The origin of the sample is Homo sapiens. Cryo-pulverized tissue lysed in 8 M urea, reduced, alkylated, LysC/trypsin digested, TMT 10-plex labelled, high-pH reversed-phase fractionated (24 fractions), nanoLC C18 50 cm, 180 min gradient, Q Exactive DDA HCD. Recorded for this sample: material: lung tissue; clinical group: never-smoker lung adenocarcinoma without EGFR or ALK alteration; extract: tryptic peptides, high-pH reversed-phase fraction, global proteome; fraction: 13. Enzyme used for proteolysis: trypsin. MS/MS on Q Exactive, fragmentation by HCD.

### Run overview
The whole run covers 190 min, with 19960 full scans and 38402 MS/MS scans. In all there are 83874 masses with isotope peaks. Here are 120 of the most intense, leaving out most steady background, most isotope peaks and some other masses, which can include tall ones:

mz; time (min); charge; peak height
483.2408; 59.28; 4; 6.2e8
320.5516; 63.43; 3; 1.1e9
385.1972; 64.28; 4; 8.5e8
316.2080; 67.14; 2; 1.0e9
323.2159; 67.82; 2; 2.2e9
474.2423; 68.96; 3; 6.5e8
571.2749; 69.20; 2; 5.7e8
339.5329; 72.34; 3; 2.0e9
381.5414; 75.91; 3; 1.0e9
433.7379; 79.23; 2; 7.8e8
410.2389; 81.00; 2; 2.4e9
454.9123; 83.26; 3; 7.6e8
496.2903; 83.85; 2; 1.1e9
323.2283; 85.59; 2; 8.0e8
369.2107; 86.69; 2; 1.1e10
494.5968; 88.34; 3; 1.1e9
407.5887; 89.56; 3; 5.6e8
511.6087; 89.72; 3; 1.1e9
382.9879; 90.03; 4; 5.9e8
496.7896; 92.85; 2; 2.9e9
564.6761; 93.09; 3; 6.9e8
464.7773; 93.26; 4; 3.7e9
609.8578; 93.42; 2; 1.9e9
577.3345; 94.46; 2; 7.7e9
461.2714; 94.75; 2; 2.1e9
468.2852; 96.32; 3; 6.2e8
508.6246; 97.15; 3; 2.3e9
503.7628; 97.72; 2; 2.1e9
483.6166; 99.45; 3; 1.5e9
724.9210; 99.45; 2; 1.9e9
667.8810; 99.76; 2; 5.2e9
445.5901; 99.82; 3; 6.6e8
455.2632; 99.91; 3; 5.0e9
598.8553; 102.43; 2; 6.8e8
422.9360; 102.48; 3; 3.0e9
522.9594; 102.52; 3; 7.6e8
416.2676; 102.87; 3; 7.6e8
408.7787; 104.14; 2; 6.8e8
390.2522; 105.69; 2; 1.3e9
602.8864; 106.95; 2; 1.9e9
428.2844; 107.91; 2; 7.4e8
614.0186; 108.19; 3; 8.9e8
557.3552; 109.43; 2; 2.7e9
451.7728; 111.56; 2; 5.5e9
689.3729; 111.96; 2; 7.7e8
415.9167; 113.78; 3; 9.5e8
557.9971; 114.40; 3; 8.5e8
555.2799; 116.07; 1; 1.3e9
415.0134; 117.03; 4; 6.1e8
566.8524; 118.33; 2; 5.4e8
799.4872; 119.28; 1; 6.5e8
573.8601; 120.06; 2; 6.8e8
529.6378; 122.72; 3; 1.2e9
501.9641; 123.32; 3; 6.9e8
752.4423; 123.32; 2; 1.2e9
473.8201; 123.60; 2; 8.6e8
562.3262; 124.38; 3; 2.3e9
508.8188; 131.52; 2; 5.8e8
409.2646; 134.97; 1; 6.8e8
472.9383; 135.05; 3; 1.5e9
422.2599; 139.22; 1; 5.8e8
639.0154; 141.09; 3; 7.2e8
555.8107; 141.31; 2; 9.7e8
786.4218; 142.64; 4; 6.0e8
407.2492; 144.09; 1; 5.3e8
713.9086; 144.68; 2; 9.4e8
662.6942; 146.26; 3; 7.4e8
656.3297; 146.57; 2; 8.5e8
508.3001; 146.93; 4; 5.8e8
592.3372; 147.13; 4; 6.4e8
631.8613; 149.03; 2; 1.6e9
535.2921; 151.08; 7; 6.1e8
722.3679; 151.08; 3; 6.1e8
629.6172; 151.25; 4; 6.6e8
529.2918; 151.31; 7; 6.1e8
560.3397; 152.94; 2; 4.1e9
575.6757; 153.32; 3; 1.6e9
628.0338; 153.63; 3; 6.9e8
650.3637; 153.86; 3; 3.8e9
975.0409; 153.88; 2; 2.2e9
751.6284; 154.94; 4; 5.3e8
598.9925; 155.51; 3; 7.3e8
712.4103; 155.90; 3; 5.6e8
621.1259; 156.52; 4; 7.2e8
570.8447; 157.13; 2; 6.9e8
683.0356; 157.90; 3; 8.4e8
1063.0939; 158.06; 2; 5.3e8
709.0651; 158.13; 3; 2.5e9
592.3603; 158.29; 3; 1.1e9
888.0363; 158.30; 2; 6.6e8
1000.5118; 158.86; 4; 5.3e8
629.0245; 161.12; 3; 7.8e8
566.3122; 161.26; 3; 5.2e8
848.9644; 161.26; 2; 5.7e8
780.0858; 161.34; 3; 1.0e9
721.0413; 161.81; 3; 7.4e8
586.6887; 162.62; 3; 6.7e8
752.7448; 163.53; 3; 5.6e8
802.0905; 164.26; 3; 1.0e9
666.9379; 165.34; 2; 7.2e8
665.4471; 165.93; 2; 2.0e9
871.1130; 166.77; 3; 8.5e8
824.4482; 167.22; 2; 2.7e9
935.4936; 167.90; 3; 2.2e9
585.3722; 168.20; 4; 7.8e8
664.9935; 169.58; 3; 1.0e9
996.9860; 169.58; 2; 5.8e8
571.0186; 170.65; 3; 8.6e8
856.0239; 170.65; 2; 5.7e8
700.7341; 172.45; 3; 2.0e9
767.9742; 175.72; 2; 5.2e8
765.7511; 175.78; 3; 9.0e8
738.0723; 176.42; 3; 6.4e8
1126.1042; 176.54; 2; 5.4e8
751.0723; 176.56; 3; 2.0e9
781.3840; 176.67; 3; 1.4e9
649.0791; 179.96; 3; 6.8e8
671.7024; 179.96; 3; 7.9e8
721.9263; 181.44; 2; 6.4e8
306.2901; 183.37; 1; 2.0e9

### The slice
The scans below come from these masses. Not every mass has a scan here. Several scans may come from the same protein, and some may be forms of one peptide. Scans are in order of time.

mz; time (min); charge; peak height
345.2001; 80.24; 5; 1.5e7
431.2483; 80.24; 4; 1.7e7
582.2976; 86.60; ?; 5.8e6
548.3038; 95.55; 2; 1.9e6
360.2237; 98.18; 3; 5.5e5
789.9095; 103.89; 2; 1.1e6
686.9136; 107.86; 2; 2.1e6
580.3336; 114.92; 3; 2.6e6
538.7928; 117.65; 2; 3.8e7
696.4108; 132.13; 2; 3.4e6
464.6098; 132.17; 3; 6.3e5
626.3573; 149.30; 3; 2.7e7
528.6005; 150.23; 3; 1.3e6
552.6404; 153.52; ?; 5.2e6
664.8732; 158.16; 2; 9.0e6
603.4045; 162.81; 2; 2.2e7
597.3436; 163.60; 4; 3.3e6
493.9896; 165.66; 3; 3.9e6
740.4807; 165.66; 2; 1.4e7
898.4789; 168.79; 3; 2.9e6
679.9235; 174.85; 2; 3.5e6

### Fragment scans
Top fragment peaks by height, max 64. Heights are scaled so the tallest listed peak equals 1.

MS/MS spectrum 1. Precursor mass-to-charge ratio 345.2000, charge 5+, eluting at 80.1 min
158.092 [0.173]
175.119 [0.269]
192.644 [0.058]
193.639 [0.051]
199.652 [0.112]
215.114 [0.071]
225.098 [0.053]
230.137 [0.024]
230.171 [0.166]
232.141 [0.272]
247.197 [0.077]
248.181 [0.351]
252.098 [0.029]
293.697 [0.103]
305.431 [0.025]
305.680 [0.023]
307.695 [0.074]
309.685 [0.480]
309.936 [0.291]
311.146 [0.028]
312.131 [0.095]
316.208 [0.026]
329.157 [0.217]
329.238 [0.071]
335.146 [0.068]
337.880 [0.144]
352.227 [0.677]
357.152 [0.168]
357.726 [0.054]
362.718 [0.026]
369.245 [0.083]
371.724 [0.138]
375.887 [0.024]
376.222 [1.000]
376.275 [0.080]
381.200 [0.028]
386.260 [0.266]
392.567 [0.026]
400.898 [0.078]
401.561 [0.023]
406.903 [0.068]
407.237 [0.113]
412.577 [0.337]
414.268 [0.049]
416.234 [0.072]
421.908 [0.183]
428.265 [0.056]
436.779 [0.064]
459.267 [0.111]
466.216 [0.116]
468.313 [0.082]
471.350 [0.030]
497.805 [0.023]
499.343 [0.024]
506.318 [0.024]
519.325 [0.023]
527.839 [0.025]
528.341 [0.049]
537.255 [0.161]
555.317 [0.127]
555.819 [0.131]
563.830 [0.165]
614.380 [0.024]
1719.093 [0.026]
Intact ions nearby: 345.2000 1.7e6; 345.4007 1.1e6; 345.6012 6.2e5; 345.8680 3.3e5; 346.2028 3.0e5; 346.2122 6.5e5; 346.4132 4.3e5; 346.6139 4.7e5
Best match: (+229.16)-RVEQIRDHINGR
Est. probability: 0.99
Source protein: Laminin subunit beta-3 (LAMB3, Q13751)
Fragment annotation: 175.119 y1, 232.141 y2, 459.267 y4, 230.137 y4^2+, 193.639 b1^2+, 614.380 b3, 307.695 b3^2+, 371.724 b4^2+, 428.265 b5^2+, 506.318 b6^2+, 337.880 b6^3+, 563.830 b7^2+, 376.222 b7^3+, 421.908 b8^3+, 158.092 y1-17, 215.114 y2-17, 329.157 y3-17, 468.313 b2-17, 362.718 b4-18^2+, 497.805 b6-17^2+, 555.317 b7-17^2+, 230.171 cleaved tag, 555.819 b7-17^2+ isotope

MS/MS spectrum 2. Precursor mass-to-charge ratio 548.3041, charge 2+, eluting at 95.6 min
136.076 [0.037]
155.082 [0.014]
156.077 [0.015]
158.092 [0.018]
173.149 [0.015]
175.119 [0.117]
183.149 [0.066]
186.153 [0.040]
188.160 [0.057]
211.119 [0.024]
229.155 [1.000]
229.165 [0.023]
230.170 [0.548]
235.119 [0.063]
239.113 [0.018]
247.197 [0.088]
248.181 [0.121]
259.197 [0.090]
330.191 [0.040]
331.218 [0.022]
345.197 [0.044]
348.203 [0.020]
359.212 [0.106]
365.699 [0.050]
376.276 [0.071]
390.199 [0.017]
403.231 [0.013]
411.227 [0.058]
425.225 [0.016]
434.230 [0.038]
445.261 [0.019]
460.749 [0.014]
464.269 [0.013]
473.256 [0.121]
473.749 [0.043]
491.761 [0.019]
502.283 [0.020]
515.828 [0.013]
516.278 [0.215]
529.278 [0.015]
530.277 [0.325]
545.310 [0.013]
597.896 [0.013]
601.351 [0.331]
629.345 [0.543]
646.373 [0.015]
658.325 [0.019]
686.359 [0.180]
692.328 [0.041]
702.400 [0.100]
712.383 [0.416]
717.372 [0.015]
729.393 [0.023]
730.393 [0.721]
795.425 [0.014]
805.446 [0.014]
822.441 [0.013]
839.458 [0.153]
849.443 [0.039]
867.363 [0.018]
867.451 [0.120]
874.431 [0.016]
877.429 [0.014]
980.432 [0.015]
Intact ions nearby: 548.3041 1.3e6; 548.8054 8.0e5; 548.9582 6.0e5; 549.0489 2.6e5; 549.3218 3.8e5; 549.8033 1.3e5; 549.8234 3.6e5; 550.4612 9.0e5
Best match: (+229.16)-ENGVTHPI
Est. probability: 0.98
Source protein: Synaptic vesicle membrane protein VAT-1 homolog (VAT1, Q99536)
Fragment annotation: 229.155 y2, 359.212 b1, 473.256 b2, 530.277 b3, 629.345 b4, 730.393 b5, 867.451 b6, 434.230 b6^2+, 348.203 y3-18, 712.383 b5-18, 849.443 b6-18, 425.225 b6-18^2+, 473.749 b7-18^2+, 331.218 a1, 445.261 a2, 502.283 a3, 601.351 a4, 702.400 a5, 839.458 a6, 211.119 TH-28 internal, 235.119 HP internal, 239.113 TH internal, 230.170 cleaved tag

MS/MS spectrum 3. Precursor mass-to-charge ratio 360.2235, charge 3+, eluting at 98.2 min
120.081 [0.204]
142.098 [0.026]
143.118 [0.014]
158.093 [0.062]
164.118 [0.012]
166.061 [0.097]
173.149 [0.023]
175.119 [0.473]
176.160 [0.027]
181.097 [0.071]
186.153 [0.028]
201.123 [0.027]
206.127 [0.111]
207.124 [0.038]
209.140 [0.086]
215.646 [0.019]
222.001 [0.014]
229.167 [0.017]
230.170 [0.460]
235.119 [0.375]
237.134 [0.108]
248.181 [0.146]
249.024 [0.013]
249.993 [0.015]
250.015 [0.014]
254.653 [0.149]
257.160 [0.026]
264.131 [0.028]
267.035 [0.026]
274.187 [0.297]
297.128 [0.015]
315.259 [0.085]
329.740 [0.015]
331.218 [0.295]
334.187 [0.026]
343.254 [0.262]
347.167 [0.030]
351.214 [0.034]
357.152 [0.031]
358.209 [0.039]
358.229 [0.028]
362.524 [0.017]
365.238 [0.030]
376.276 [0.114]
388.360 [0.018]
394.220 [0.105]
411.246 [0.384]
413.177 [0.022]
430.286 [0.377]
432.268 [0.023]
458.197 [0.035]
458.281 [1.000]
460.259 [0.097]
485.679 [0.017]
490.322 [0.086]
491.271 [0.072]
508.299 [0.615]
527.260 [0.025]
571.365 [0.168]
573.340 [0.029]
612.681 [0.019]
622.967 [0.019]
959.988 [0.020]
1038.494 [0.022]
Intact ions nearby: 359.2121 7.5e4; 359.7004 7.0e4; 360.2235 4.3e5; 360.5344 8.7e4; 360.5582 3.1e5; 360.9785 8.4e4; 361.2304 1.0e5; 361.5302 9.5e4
Best match: (+229.16)-EVIPHVR
Est. probability: 0.95
Source protein: Class A basic helix-loop-helix protein 15 (BHLHA15, Q7RTS1)
Fragment annotation: 175.119 y1, 274.187 y2, 411.246 y3, 206.127 y3^2+, 508.299 y4, 254.653 y4^2+, 458.281 b2, 571.365 b3, 158.093 y1-17, 257.160 y2-17, 394.220 y3-17, 491.271 y4-17, 331.218 a1, 430.286 a2, 207.124 PH-28 internal, 209.140 HV-28 internal, 235.119 PH internal, 237.134 HV internal, 334.187 PHV internal, 230.170 cleaved tag

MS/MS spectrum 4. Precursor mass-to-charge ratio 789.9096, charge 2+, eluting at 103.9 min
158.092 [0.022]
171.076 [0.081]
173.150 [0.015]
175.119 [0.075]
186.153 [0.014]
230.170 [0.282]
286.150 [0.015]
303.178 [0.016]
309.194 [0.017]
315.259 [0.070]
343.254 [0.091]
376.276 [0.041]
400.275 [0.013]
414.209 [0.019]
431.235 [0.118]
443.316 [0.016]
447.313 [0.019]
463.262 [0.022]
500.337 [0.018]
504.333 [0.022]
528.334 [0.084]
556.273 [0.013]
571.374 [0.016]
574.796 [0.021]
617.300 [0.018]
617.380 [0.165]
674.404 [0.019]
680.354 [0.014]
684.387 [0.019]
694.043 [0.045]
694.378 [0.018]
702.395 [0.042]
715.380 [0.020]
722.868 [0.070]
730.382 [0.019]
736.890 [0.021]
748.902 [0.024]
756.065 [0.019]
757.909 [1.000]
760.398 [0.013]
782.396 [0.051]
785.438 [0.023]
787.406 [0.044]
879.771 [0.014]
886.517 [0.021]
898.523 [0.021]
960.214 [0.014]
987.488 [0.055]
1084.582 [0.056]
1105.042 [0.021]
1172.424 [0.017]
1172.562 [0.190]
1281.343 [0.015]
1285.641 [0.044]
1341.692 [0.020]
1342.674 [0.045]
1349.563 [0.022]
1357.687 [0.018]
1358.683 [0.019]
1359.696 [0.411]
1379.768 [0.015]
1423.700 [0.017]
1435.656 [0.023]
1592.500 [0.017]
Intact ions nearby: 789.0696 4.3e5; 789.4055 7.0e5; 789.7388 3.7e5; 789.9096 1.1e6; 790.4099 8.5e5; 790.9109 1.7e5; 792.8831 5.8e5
Best match: (+229.16)-LGQSSM(+15.99)LGEQGAR
Est. probability: 0.99
Source protein: Laminin subunit beta-3 (LAMB3, Q13751)
Fragment annotation: 175.119 y1, 303.178 y3, 431.235 y4, 617.300 y6, 730.382 y7, 343.254 b1, 400.275 b2, 528.334 b3, 702.395 b5, 158.092 y1-17, 286.150 y3-17, 414.209 y4-17, 987.488 y10-64, 1172.562 y12-64, 684.387 b5-18, 785.438 b6-64, 898.523 b7-64, 1084.582 b9-64, 315.259 a1, 500.337 a3, 674.404 a5, 757.909 precursor-64^2+, 230.170 cleaved tag

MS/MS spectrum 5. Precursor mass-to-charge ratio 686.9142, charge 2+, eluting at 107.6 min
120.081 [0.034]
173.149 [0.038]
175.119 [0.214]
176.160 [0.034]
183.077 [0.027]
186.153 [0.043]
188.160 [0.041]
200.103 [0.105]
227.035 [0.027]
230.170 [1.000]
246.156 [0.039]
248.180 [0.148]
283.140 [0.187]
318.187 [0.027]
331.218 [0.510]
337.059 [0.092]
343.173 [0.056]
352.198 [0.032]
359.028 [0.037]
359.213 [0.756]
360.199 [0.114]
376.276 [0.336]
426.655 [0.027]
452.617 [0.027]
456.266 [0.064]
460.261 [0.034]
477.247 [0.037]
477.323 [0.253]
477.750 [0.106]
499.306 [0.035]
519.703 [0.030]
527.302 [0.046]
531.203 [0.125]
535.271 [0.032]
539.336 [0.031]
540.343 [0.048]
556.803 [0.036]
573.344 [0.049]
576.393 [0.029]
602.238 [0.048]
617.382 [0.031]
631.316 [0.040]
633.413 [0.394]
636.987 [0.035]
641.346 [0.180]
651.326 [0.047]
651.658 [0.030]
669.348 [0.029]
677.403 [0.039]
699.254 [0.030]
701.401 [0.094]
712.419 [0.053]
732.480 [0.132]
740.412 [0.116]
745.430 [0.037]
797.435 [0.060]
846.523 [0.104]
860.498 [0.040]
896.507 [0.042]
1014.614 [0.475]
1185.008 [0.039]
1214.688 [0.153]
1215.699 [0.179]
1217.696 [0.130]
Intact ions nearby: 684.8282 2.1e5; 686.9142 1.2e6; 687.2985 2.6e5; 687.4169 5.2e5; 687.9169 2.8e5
Best match: (+229.16)-EPANVGVTK(+229.16)
Est. probability: 0.99
Source protein: Tubulin polymerization-promoting protein family member 3 (TPPP3, Q9BW30)
Fragment annotation: 376.276 y1, 477.323 y2, 576.393 y3, 633.413 y4, 732.480 y5, 846.523 y6, 1014.614 y8, 359.213 b1, 456.266 b2, 527.302 b3, 641.346 b4, 740.412 b5, 797.435 b6, 896.507 b7, 331.218 a1, 499.306 a3, 712.419 a5, 283.140 PAN internal, 230.170 cleaved tag

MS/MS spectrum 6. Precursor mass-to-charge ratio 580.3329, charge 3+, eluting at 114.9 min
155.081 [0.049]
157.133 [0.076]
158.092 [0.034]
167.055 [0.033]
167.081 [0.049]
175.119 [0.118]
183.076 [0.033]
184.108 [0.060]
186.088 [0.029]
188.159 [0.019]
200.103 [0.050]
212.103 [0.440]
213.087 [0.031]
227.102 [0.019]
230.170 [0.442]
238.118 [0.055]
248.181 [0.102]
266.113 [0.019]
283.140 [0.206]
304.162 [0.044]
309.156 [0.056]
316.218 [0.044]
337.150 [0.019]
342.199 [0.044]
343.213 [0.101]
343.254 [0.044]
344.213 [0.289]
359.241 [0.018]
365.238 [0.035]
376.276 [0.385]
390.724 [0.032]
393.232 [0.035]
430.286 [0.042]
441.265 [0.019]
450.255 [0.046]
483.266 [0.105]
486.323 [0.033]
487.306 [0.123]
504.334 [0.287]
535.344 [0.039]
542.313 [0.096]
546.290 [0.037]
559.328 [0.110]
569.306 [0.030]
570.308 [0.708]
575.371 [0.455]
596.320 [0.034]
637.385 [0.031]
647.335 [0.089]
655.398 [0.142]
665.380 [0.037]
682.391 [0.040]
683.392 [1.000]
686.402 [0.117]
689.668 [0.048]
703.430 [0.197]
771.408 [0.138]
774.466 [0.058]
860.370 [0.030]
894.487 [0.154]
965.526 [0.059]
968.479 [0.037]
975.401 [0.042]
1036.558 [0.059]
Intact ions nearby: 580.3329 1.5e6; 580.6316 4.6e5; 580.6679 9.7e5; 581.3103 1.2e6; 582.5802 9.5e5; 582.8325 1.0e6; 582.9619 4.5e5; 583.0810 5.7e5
Best match: (+229.16)-NPELPNAAQAQK(+229.16)
Est. probability: 0.99
Source protein: SWI/SNF-related matrix-associated actin-dependent regulator of chromatin subfamily A member 5 (SMARCA5, O60264)
Fragment annotation: 376.276 y1, 504.334 y2, 575.371 y3, 703.430 y4, 774.466 y5, 344.213 b1, 441.265 b2, 570.308 b3, 683.392 b4, 894.487 b6, 965.526 b7, 1036.558 b8, 486.323 y2-18, 487.306 y2-17, 686.402 y4-17, 665.380 b4-18, 316.218 a1, 542.313 a3, 655.398 a4, 158.092 NA-28 internal, 184.108 PN-28 internal, 186.088 NA internal, 200.103 AQ internal, 212.103 PN internal, 227.102 PE internal, 283.140 PNA internal, 230.170 cleaved tag

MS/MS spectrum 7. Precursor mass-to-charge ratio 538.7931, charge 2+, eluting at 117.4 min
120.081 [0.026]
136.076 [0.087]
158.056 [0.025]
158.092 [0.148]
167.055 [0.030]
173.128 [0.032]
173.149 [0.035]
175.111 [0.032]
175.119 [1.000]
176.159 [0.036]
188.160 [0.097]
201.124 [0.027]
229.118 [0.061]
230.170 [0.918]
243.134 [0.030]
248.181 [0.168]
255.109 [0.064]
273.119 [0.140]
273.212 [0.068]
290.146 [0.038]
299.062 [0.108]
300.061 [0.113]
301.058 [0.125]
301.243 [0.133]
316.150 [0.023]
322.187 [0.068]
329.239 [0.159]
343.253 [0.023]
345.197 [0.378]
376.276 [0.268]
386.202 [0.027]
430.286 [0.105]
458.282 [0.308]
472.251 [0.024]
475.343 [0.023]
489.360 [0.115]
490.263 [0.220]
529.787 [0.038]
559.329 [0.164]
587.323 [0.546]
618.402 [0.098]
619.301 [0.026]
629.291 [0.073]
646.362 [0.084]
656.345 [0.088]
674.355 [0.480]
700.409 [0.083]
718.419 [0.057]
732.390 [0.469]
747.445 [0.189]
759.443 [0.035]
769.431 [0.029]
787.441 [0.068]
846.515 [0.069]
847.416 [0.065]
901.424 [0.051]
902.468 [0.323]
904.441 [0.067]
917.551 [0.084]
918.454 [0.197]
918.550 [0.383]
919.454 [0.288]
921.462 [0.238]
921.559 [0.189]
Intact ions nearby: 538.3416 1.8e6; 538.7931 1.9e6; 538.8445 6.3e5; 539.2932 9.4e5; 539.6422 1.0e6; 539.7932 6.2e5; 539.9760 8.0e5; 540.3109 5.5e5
Best match: (+229.16)-DLESLDR
Est. probability: 0.99
Source protein: Laminin subunit beta-3 (LAMB3, Q13751)
Fragment annotation: 175.119 y1, 290.146 y2, 490.263 y4, 619.301 y5, 732.390 y6, 345.197 b1, 458.282 b2, 587.323 b3, 674.355 b4, 787.441 b5, 902.468 b6, 158.092 y1-17, 273.119 y2-17, 386.202 y3-17, 472.251 y4-18, 656.345 b4-18, 769.431 b5-18, 430.286 a2, 559.329 a3, 646.362 a4, 759.443 a5, 529.787 precursor-18^2+, 173.128 SL-28 internal, 201.124 SL internal, 229.118 LD internal, 243.134 LE internal, 316.150 SLD internal, 230.170 cleaved tag

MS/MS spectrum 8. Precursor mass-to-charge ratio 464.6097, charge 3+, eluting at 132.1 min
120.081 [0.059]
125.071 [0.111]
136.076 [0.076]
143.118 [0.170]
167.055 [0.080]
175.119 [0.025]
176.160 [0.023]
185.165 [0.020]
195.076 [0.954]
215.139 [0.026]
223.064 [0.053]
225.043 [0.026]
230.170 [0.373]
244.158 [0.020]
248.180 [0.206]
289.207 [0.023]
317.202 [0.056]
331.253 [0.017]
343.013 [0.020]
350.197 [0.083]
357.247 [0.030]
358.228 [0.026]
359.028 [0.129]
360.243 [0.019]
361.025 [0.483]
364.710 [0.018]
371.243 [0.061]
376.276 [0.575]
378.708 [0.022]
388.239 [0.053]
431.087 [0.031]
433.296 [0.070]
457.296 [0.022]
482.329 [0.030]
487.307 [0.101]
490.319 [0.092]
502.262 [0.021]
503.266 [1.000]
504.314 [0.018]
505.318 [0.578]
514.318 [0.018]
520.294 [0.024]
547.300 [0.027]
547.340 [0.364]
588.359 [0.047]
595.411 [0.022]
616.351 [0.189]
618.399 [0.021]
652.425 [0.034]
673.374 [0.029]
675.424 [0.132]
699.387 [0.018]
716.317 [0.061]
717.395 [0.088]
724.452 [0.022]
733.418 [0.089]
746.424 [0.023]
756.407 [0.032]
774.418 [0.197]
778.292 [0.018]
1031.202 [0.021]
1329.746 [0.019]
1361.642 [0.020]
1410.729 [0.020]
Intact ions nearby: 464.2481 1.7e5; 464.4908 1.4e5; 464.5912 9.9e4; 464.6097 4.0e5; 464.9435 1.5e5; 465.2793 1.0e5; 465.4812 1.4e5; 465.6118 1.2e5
Best match: (+229.16)-SADLTGLEK(+229.16)
Est. probability: 0.99
Source protein: Laminin subunit beta-3 (LAMB3, Q13751)
Fragment annotation: 376.276 y1, 505.318 y2, 618.399 y3, 675.424 y4, 317.202 b1, 388.239 b2, 503.266 b3, 616.351 b4, 717.395 b5, 774.418 b6, 487.307 y2-18, 244.158 y2-18^2+, 699.387 b5-18, 756.407 b6-18, 289.207 a1, 360.243 a2, 588.359 a4, 746.424 a6, 215.139 LT internal, 230.170 cleaved tag

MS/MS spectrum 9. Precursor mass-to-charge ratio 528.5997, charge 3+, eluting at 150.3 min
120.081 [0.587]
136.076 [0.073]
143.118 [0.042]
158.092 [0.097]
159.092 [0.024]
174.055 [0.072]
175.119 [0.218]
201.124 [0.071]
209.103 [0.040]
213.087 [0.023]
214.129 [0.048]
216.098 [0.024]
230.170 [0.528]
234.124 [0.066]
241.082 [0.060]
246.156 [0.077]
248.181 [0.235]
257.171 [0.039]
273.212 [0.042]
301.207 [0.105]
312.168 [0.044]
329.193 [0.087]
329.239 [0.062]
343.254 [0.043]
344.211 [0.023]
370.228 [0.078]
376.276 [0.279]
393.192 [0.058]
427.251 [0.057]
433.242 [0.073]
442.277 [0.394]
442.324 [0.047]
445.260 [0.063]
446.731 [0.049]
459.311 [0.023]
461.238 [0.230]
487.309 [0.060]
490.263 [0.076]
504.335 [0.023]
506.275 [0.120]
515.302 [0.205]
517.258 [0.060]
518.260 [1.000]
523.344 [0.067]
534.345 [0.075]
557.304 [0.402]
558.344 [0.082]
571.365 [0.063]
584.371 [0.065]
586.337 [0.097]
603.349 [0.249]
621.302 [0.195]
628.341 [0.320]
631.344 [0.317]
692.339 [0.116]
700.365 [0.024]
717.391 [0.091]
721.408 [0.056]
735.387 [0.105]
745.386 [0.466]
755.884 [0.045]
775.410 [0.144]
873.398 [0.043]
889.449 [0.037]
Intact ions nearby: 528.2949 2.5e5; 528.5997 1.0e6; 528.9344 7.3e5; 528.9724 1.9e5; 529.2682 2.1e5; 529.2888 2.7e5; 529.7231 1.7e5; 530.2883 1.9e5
Best match: (+229.16)-AC(+57.02)GLNFADLM(+15.99)AR
Est. probability: 0.99
Source protein: Synaptic vesicle membrane protein VAT-1 homolog (VAT1, Q99536)
Fragment annotation: 175.119 y1, 246.156 y2, 393.192 y3, 506.275 y4, 621.302 y5, 692.339 y6, 301.207 b1, 461.238 b2, 518.260 b3, 631.344 b4, 745.386 b5, 158.092 y1-17, 329.193 y3-64, 442.277 y4-64, 557.304 y5-64, 628.341 y6-64, 775.410 y7-64, 889.449 y8-64, 273.212 a1, 433.242 a2, 490.263 a3, 603.349 a4, 717.391 a5, 120.081 immonium F, 230.170 cleaved tag

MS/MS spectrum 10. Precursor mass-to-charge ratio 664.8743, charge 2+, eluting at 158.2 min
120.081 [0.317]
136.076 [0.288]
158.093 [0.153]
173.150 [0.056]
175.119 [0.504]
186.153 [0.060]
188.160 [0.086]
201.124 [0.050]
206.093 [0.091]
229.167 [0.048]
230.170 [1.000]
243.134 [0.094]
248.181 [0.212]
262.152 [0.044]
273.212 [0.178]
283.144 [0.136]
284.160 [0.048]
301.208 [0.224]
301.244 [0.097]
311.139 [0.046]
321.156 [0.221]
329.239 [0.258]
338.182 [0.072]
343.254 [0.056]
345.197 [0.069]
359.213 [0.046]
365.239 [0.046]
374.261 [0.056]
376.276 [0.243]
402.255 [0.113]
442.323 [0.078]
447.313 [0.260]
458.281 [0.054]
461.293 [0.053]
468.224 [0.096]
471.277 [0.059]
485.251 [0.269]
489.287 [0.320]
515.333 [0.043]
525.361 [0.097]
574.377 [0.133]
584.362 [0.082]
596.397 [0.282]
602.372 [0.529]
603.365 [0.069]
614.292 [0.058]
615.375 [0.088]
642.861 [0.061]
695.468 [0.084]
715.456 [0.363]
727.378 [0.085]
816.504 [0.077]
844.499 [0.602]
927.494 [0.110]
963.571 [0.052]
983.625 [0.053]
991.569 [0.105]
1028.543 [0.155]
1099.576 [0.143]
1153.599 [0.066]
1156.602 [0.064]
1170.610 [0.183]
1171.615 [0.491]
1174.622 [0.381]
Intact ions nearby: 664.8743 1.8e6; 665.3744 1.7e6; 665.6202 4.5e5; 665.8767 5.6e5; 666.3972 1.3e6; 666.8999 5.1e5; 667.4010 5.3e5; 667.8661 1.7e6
Best match: (+229.16)-ATSILEFYR
Est. probability: 0.99
Source protein: Large ribosomal subunit protein uL3m (MRPL3, P09001)
Fragment annotation: 175.119 y1, 338.182 y2, 485.251 y3, 614.292 y4, 727.378 y5, 927.494 y7, 1028.543 y8, 301.208 b1, 402.255 b2, 489.287 b3, 602.372 b4, 715.456 b5, 844.499 b6, 991.569 b7, 158.093 y1-17, 321.156 y2-17, 468.224 y3-17, 471.277 b3-18, 584.362 b4-18, 273.212 a1, 374.261 a2, 461.293 a3, 574.377 a4, 816.504 a6, 963.571 a7, 201.124 SI internal, 243.134 LE internal, 283.144 FY-28 internal, 311.139 FY internal, 120.081 immonium F, 136.076 immonium Y, 230.170 cleaved tag

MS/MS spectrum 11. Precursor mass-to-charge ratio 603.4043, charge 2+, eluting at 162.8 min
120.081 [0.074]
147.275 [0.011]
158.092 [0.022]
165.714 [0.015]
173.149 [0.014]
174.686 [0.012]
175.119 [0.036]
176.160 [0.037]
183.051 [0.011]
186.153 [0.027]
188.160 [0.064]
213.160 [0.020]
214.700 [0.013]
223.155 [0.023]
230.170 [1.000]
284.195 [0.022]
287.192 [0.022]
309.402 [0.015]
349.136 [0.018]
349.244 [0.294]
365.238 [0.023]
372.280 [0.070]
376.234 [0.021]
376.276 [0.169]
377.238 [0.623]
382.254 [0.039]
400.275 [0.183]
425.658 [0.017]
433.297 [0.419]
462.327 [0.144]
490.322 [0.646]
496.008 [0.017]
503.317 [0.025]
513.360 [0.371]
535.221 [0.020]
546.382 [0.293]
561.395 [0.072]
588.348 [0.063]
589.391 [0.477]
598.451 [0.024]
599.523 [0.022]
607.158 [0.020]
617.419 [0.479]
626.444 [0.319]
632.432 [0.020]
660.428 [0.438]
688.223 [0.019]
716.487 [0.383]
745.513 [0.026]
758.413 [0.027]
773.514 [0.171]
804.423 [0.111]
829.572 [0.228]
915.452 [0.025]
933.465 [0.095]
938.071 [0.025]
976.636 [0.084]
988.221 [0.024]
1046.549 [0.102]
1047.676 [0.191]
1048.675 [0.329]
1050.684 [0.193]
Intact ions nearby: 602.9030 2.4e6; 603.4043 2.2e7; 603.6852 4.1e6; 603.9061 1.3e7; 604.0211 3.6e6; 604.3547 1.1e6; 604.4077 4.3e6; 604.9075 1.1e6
Best match: (+229.16)-FLIGLGK(+229.16)
Est. probability: 0.95
Source protein: Cap-specific mRNA (nucleoside-2'-O-)-methyltransferase 1 (CMTR1, Q8N1G2)
Fragment annotation: 376.276 y1, 433.297 y2, 546.382 y3, 716.487 y5, 829.572 y6, 377.238 b1, 490.322 b2, 660.428 b4, 773.514 b5, 349.244 a1, 462.327 a2, 632.432 a4, 745.513 a5, 284.195 LIG internal, 120.081 immonium F, 230.170 cleaved tag

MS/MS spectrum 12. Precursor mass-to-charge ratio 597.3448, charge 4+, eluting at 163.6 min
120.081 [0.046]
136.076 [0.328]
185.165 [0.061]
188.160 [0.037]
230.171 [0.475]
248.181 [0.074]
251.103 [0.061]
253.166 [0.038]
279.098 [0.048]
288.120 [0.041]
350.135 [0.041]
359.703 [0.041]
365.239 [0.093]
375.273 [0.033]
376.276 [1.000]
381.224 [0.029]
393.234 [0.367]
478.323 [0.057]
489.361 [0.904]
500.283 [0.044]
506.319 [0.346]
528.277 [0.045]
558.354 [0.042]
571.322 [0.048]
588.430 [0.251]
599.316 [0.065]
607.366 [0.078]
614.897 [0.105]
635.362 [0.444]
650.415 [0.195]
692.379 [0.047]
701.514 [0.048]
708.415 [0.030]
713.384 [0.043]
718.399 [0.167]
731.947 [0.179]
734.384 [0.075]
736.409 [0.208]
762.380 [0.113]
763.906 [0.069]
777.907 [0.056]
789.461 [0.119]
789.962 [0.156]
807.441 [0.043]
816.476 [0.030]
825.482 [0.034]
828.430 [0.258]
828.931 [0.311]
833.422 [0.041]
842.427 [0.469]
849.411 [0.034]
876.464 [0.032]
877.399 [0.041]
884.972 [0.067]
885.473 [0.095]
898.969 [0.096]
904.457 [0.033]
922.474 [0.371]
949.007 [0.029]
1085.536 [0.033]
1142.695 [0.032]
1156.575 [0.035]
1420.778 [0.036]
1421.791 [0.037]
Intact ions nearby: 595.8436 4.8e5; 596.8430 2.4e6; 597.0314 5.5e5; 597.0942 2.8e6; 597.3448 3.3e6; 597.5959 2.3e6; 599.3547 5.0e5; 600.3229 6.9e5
Best match: (+229.16)-YLETADYAIREEIVLK(+229.16) selected as M+2
Est. probability: 0.99
Source protein: AP-2 complex subunit alpha-1 (AP2A1, O95782)
Fragment annotation: 376.276 y1, 489.361 y2, 588.430 y3, 701.514 y4, 558.354 y7^2+, 614.897 y8^2+, 650.415 y9^2+, 731.947 y10^2+, 789.461 y11^2+, 393.234 b1, 506.319 b2, 635.362 b3, 736.409 b4, 807.441 b5, 922.474 b6, 1085.536 b7, 1156.575 b8, 713.384 b10^2+, 777.907 b11^2+, 842.427 b12^2+, 898.969 b13^2+, 718.399 b4-18, 904.457 b6-18, 833.422 b12-18^2+, 365.239 a1, 478.323 a2, 607.366 a3, 708.415 a4, 251.103 DY-28 internal, 279.098 DY internal, 288.120 TAD internal, 350.135 ADY internal, 528.277 IREE internal, 136.076 immonium Y, 230.171 cleaved tag, 789.962 y11^2+ isotope

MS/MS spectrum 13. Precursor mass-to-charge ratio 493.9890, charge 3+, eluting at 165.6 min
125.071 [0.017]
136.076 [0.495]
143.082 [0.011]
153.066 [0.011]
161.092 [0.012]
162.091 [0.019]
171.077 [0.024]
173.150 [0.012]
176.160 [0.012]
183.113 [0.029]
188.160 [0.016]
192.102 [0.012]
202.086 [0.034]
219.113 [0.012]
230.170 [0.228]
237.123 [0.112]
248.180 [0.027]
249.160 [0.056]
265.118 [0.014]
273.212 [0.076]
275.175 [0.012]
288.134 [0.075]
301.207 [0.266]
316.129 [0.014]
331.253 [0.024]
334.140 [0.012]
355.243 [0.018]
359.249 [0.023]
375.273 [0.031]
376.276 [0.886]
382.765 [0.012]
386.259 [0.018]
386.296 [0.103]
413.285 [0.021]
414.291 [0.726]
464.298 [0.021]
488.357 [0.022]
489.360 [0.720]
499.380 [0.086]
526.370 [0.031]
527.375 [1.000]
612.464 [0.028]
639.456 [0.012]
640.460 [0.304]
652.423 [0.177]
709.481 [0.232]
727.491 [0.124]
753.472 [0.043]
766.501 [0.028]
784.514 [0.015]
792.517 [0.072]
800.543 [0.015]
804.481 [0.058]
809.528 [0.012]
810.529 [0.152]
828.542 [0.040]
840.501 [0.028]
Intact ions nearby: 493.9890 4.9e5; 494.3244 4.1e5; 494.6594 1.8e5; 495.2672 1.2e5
Best match: (+229.16)-ALLLSTYIK(+229.16)
Est. probability: 0.99
Source protein: AP-2 complex subunit alpha-1 (AP2A1, O95782) (or a close relative)
Fragment annotation: 376.276 y1, 489.360 y2, 652.423 y3, 753.472 y4, 840.501 y5, 301.207 b1, 414.291 b2, 527.375 b3, 640.460 b4, 727.491 b5, 828.542 b6, 359.249 y1-17, 709.481 b5-18, 810.529 b6-18, 273.212 a1, 386.296 a2, 499.380 a3, 612.464 a4, 800.543 a6, 237.123 TY-28 internal, 265.118 TY internal, 136.076 immonium Y, 230.170 cleaved tag

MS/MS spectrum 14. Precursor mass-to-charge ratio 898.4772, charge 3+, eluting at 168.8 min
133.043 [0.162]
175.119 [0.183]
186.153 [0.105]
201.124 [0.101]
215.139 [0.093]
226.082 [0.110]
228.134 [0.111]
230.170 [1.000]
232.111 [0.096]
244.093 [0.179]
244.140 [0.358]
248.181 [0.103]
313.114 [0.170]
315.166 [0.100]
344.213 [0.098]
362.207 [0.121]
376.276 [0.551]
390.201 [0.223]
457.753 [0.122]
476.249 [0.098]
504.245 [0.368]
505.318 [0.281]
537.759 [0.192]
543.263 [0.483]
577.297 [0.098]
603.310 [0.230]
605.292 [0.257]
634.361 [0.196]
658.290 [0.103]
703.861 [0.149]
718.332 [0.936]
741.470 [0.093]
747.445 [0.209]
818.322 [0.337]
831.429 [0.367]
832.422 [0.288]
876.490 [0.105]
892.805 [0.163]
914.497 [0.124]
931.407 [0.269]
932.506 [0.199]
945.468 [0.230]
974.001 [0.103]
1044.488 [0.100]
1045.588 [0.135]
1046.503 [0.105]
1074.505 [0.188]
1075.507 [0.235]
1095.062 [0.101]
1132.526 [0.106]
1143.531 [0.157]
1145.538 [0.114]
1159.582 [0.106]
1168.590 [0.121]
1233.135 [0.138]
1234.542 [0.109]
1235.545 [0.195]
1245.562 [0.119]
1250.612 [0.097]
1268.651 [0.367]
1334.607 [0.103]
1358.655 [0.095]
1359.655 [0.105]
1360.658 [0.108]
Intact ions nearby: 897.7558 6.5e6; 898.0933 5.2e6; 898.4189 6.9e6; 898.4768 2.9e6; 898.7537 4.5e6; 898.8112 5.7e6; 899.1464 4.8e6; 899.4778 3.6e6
Best match: (+229.16)-C(+57.02)NTLITLIERENMELEEK(+229.16)
Est. probability: 0.99
Source protein: SWI/SNF-related matrix-associated actin-dependent regulator of chromatin subfamily A member 5 (SMARCA5, O60264)
Fragment annotation: 376.276 y1, 505.318 y2, 634.361 y3, 747.445 y4, 876.490 y5, 1250.612 y8, 703.861 y9^2+, 390.201 b1, 504.245 b2, 605.292 b3, 932.506 b6, 1045.588 b7, 974.001 b14^2+, 1095.062 b16^2+, 1159.582 b17^2+, 914.497 b6-18, 362.207 a1, 476.249 a2, 577.297 a3, 892.805 precursor-17^3+, 133.043 immonium C(cam), 230.170 cleaved tag

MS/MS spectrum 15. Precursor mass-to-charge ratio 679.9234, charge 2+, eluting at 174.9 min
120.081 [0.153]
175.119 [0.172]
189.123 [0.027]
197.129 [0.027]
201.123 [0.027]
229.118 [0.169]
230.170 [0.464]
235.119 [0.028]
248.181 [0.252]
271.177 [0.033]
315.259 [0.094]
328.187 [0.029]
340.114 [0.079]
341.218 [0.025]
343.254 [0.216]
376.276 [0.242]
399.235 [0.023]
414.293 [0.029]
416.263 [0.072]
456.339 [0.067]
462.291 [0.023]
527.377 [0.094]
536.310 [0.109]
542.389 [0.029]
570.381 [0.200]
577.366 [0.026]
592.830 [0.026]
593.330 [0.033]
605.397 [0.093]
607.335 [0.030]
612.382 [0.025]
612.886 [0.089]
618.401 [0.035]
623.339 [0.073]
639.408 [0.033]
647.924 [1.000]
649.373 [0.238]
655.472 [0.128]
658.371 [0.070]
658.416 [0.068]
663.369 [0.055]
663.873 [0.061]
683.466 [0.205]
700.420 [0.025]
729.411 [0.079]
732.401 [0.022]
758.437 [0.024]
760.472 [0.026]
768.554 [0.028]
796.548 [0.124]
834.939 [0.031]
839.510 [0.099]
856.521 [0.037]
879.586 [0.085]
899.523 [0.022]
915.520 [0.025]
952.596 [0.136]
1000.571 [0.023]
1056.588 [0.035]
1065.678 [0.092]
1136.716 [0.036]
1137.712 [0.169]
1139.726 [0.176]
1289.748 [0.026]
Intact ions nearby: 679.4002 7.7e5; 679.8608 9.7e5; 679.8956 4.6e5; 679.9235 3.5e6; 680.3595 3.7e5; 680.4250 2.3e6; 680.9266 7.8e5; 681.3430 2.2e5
Best match: (+229.16)-LLNILM(+15.99)QLR
Est. probability: 0.99
Source protein: SWI/SNF-related matrix-associated actin-dependent regulator of chromatin subfamily A member 5 (SMARCA5, O60264) (or a close relative)
Fragment annotation: 175.119 y1, 416.263 y3, 343.254 b1, 456.339 b2, 570.381 b3, 683.466 b4, 796.548 b5, 271.177 y2-17, 399.235 y3-17, 612.382 y5-64, 839.510 y7-64, 952.596 y8-64, 879.586 b6-64, 315.259 a1, 542.389 a3, 655.472 a4, 768.554 a5, 647.924 precursor-64^2+, 230.170 cleaved tag

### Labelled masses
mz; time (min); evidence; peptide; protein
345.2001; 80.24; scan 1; (+229.16)-RVEQIRDHINGR; LAMB3
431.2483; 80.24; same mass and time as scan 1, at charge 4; (+229.16)-RVEQIRDHINGR; LAMB3
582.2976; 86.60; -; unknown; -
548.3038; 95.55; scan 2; (+229.16)-ENGVTHPI; VAT1
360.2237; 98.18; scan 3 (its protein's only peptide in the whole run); (+229.16)-EVIPHVR; BHLHA15 (rests on one peptide)
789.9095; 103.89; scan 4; (+229.16)-LGQSSM(+15.99)LGEQGAR; LAMB3
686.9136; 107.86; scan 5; (+229.16)-EPANVGVTK(+229.16); TPPP3
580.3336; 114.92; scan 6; (+229.16)-NPELPNAAQAQK(+229.16); SMARCA5
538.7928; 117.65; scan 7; (+229.16)-DLESLDR; LAMB3
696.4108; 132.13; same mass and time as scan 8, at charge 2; (+229.16)-SADLTGLEK(+229.16); LAMB3
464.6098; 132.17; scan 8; (+229.16)-SADLTGLEK(+229.16); LAMB3
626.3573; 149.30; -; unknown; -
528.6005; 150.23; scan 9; (+229.16)-AC(+57.02)GLNFADLM(+15.99)AR; VAT1
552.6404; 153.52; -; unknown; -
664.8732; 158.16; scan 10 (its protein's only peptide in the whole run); (+229.16)-ATSILEFYR; MRPL3 (rests on one peptide)
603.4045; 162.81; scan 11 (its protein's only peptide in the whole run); (+229.16)-FLIGLGK(+229.16); CMTR1 (rests on one peptide)
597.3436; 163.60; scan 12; (+229.16)-YLETADYAIREEIVLK(+229.16) selected as M+2; AP2A1
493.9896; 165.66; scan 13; (+229.16)-ALLLSTYIK(+229.16); AP2A1 (or a close relative)
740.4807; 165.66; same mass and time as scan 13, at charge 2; (+229.16)-ALLLSTYIK(+229.16); AP2A1 (or a close relative)
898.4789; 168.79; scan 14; (+229.16)-C(+57.02)NTLITLIERENMELEEK(+229.16); SMARCA5
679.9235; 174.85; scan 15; (+229.16)-LLNILM(+15.99)QLR; SMARCA5 (or a close relative)

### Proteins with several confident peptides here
- Scans 1, 4, 7 and 8: 4 peptides of Laminin subunit beta-3 (LAMB3, Q13751). These scans cover residues 681-687, 1092-1104 and 1144-1164 of its 1172 residues.
- Scans 2 and 9: 2 peptides of Synaptic vesicle membrane protein VAT-1 homolog (VAT1, Q99536). These scans cover residues 85-96 and 231-238 of its 393 residues.
- Scans 6, 14 and 15: 3 peptides of SWI/SNF-related matrix-associated actin-dependent regulator of chromatin subfamily A member 5 (SMARCA5, O60264). These scans cover residues 446-454, 803-814 and 1001-1018 of its 1052 residues. 1 of the peptides could also come from a close relative.
- Scans 12 and 13: 2 peptides of AP-2 complex subunit alpha-1 (AP2A1, O95782). These scans cover residues 412-427 and 539-547 of its 977 residues. 1 of the peptides could also come from a close relative.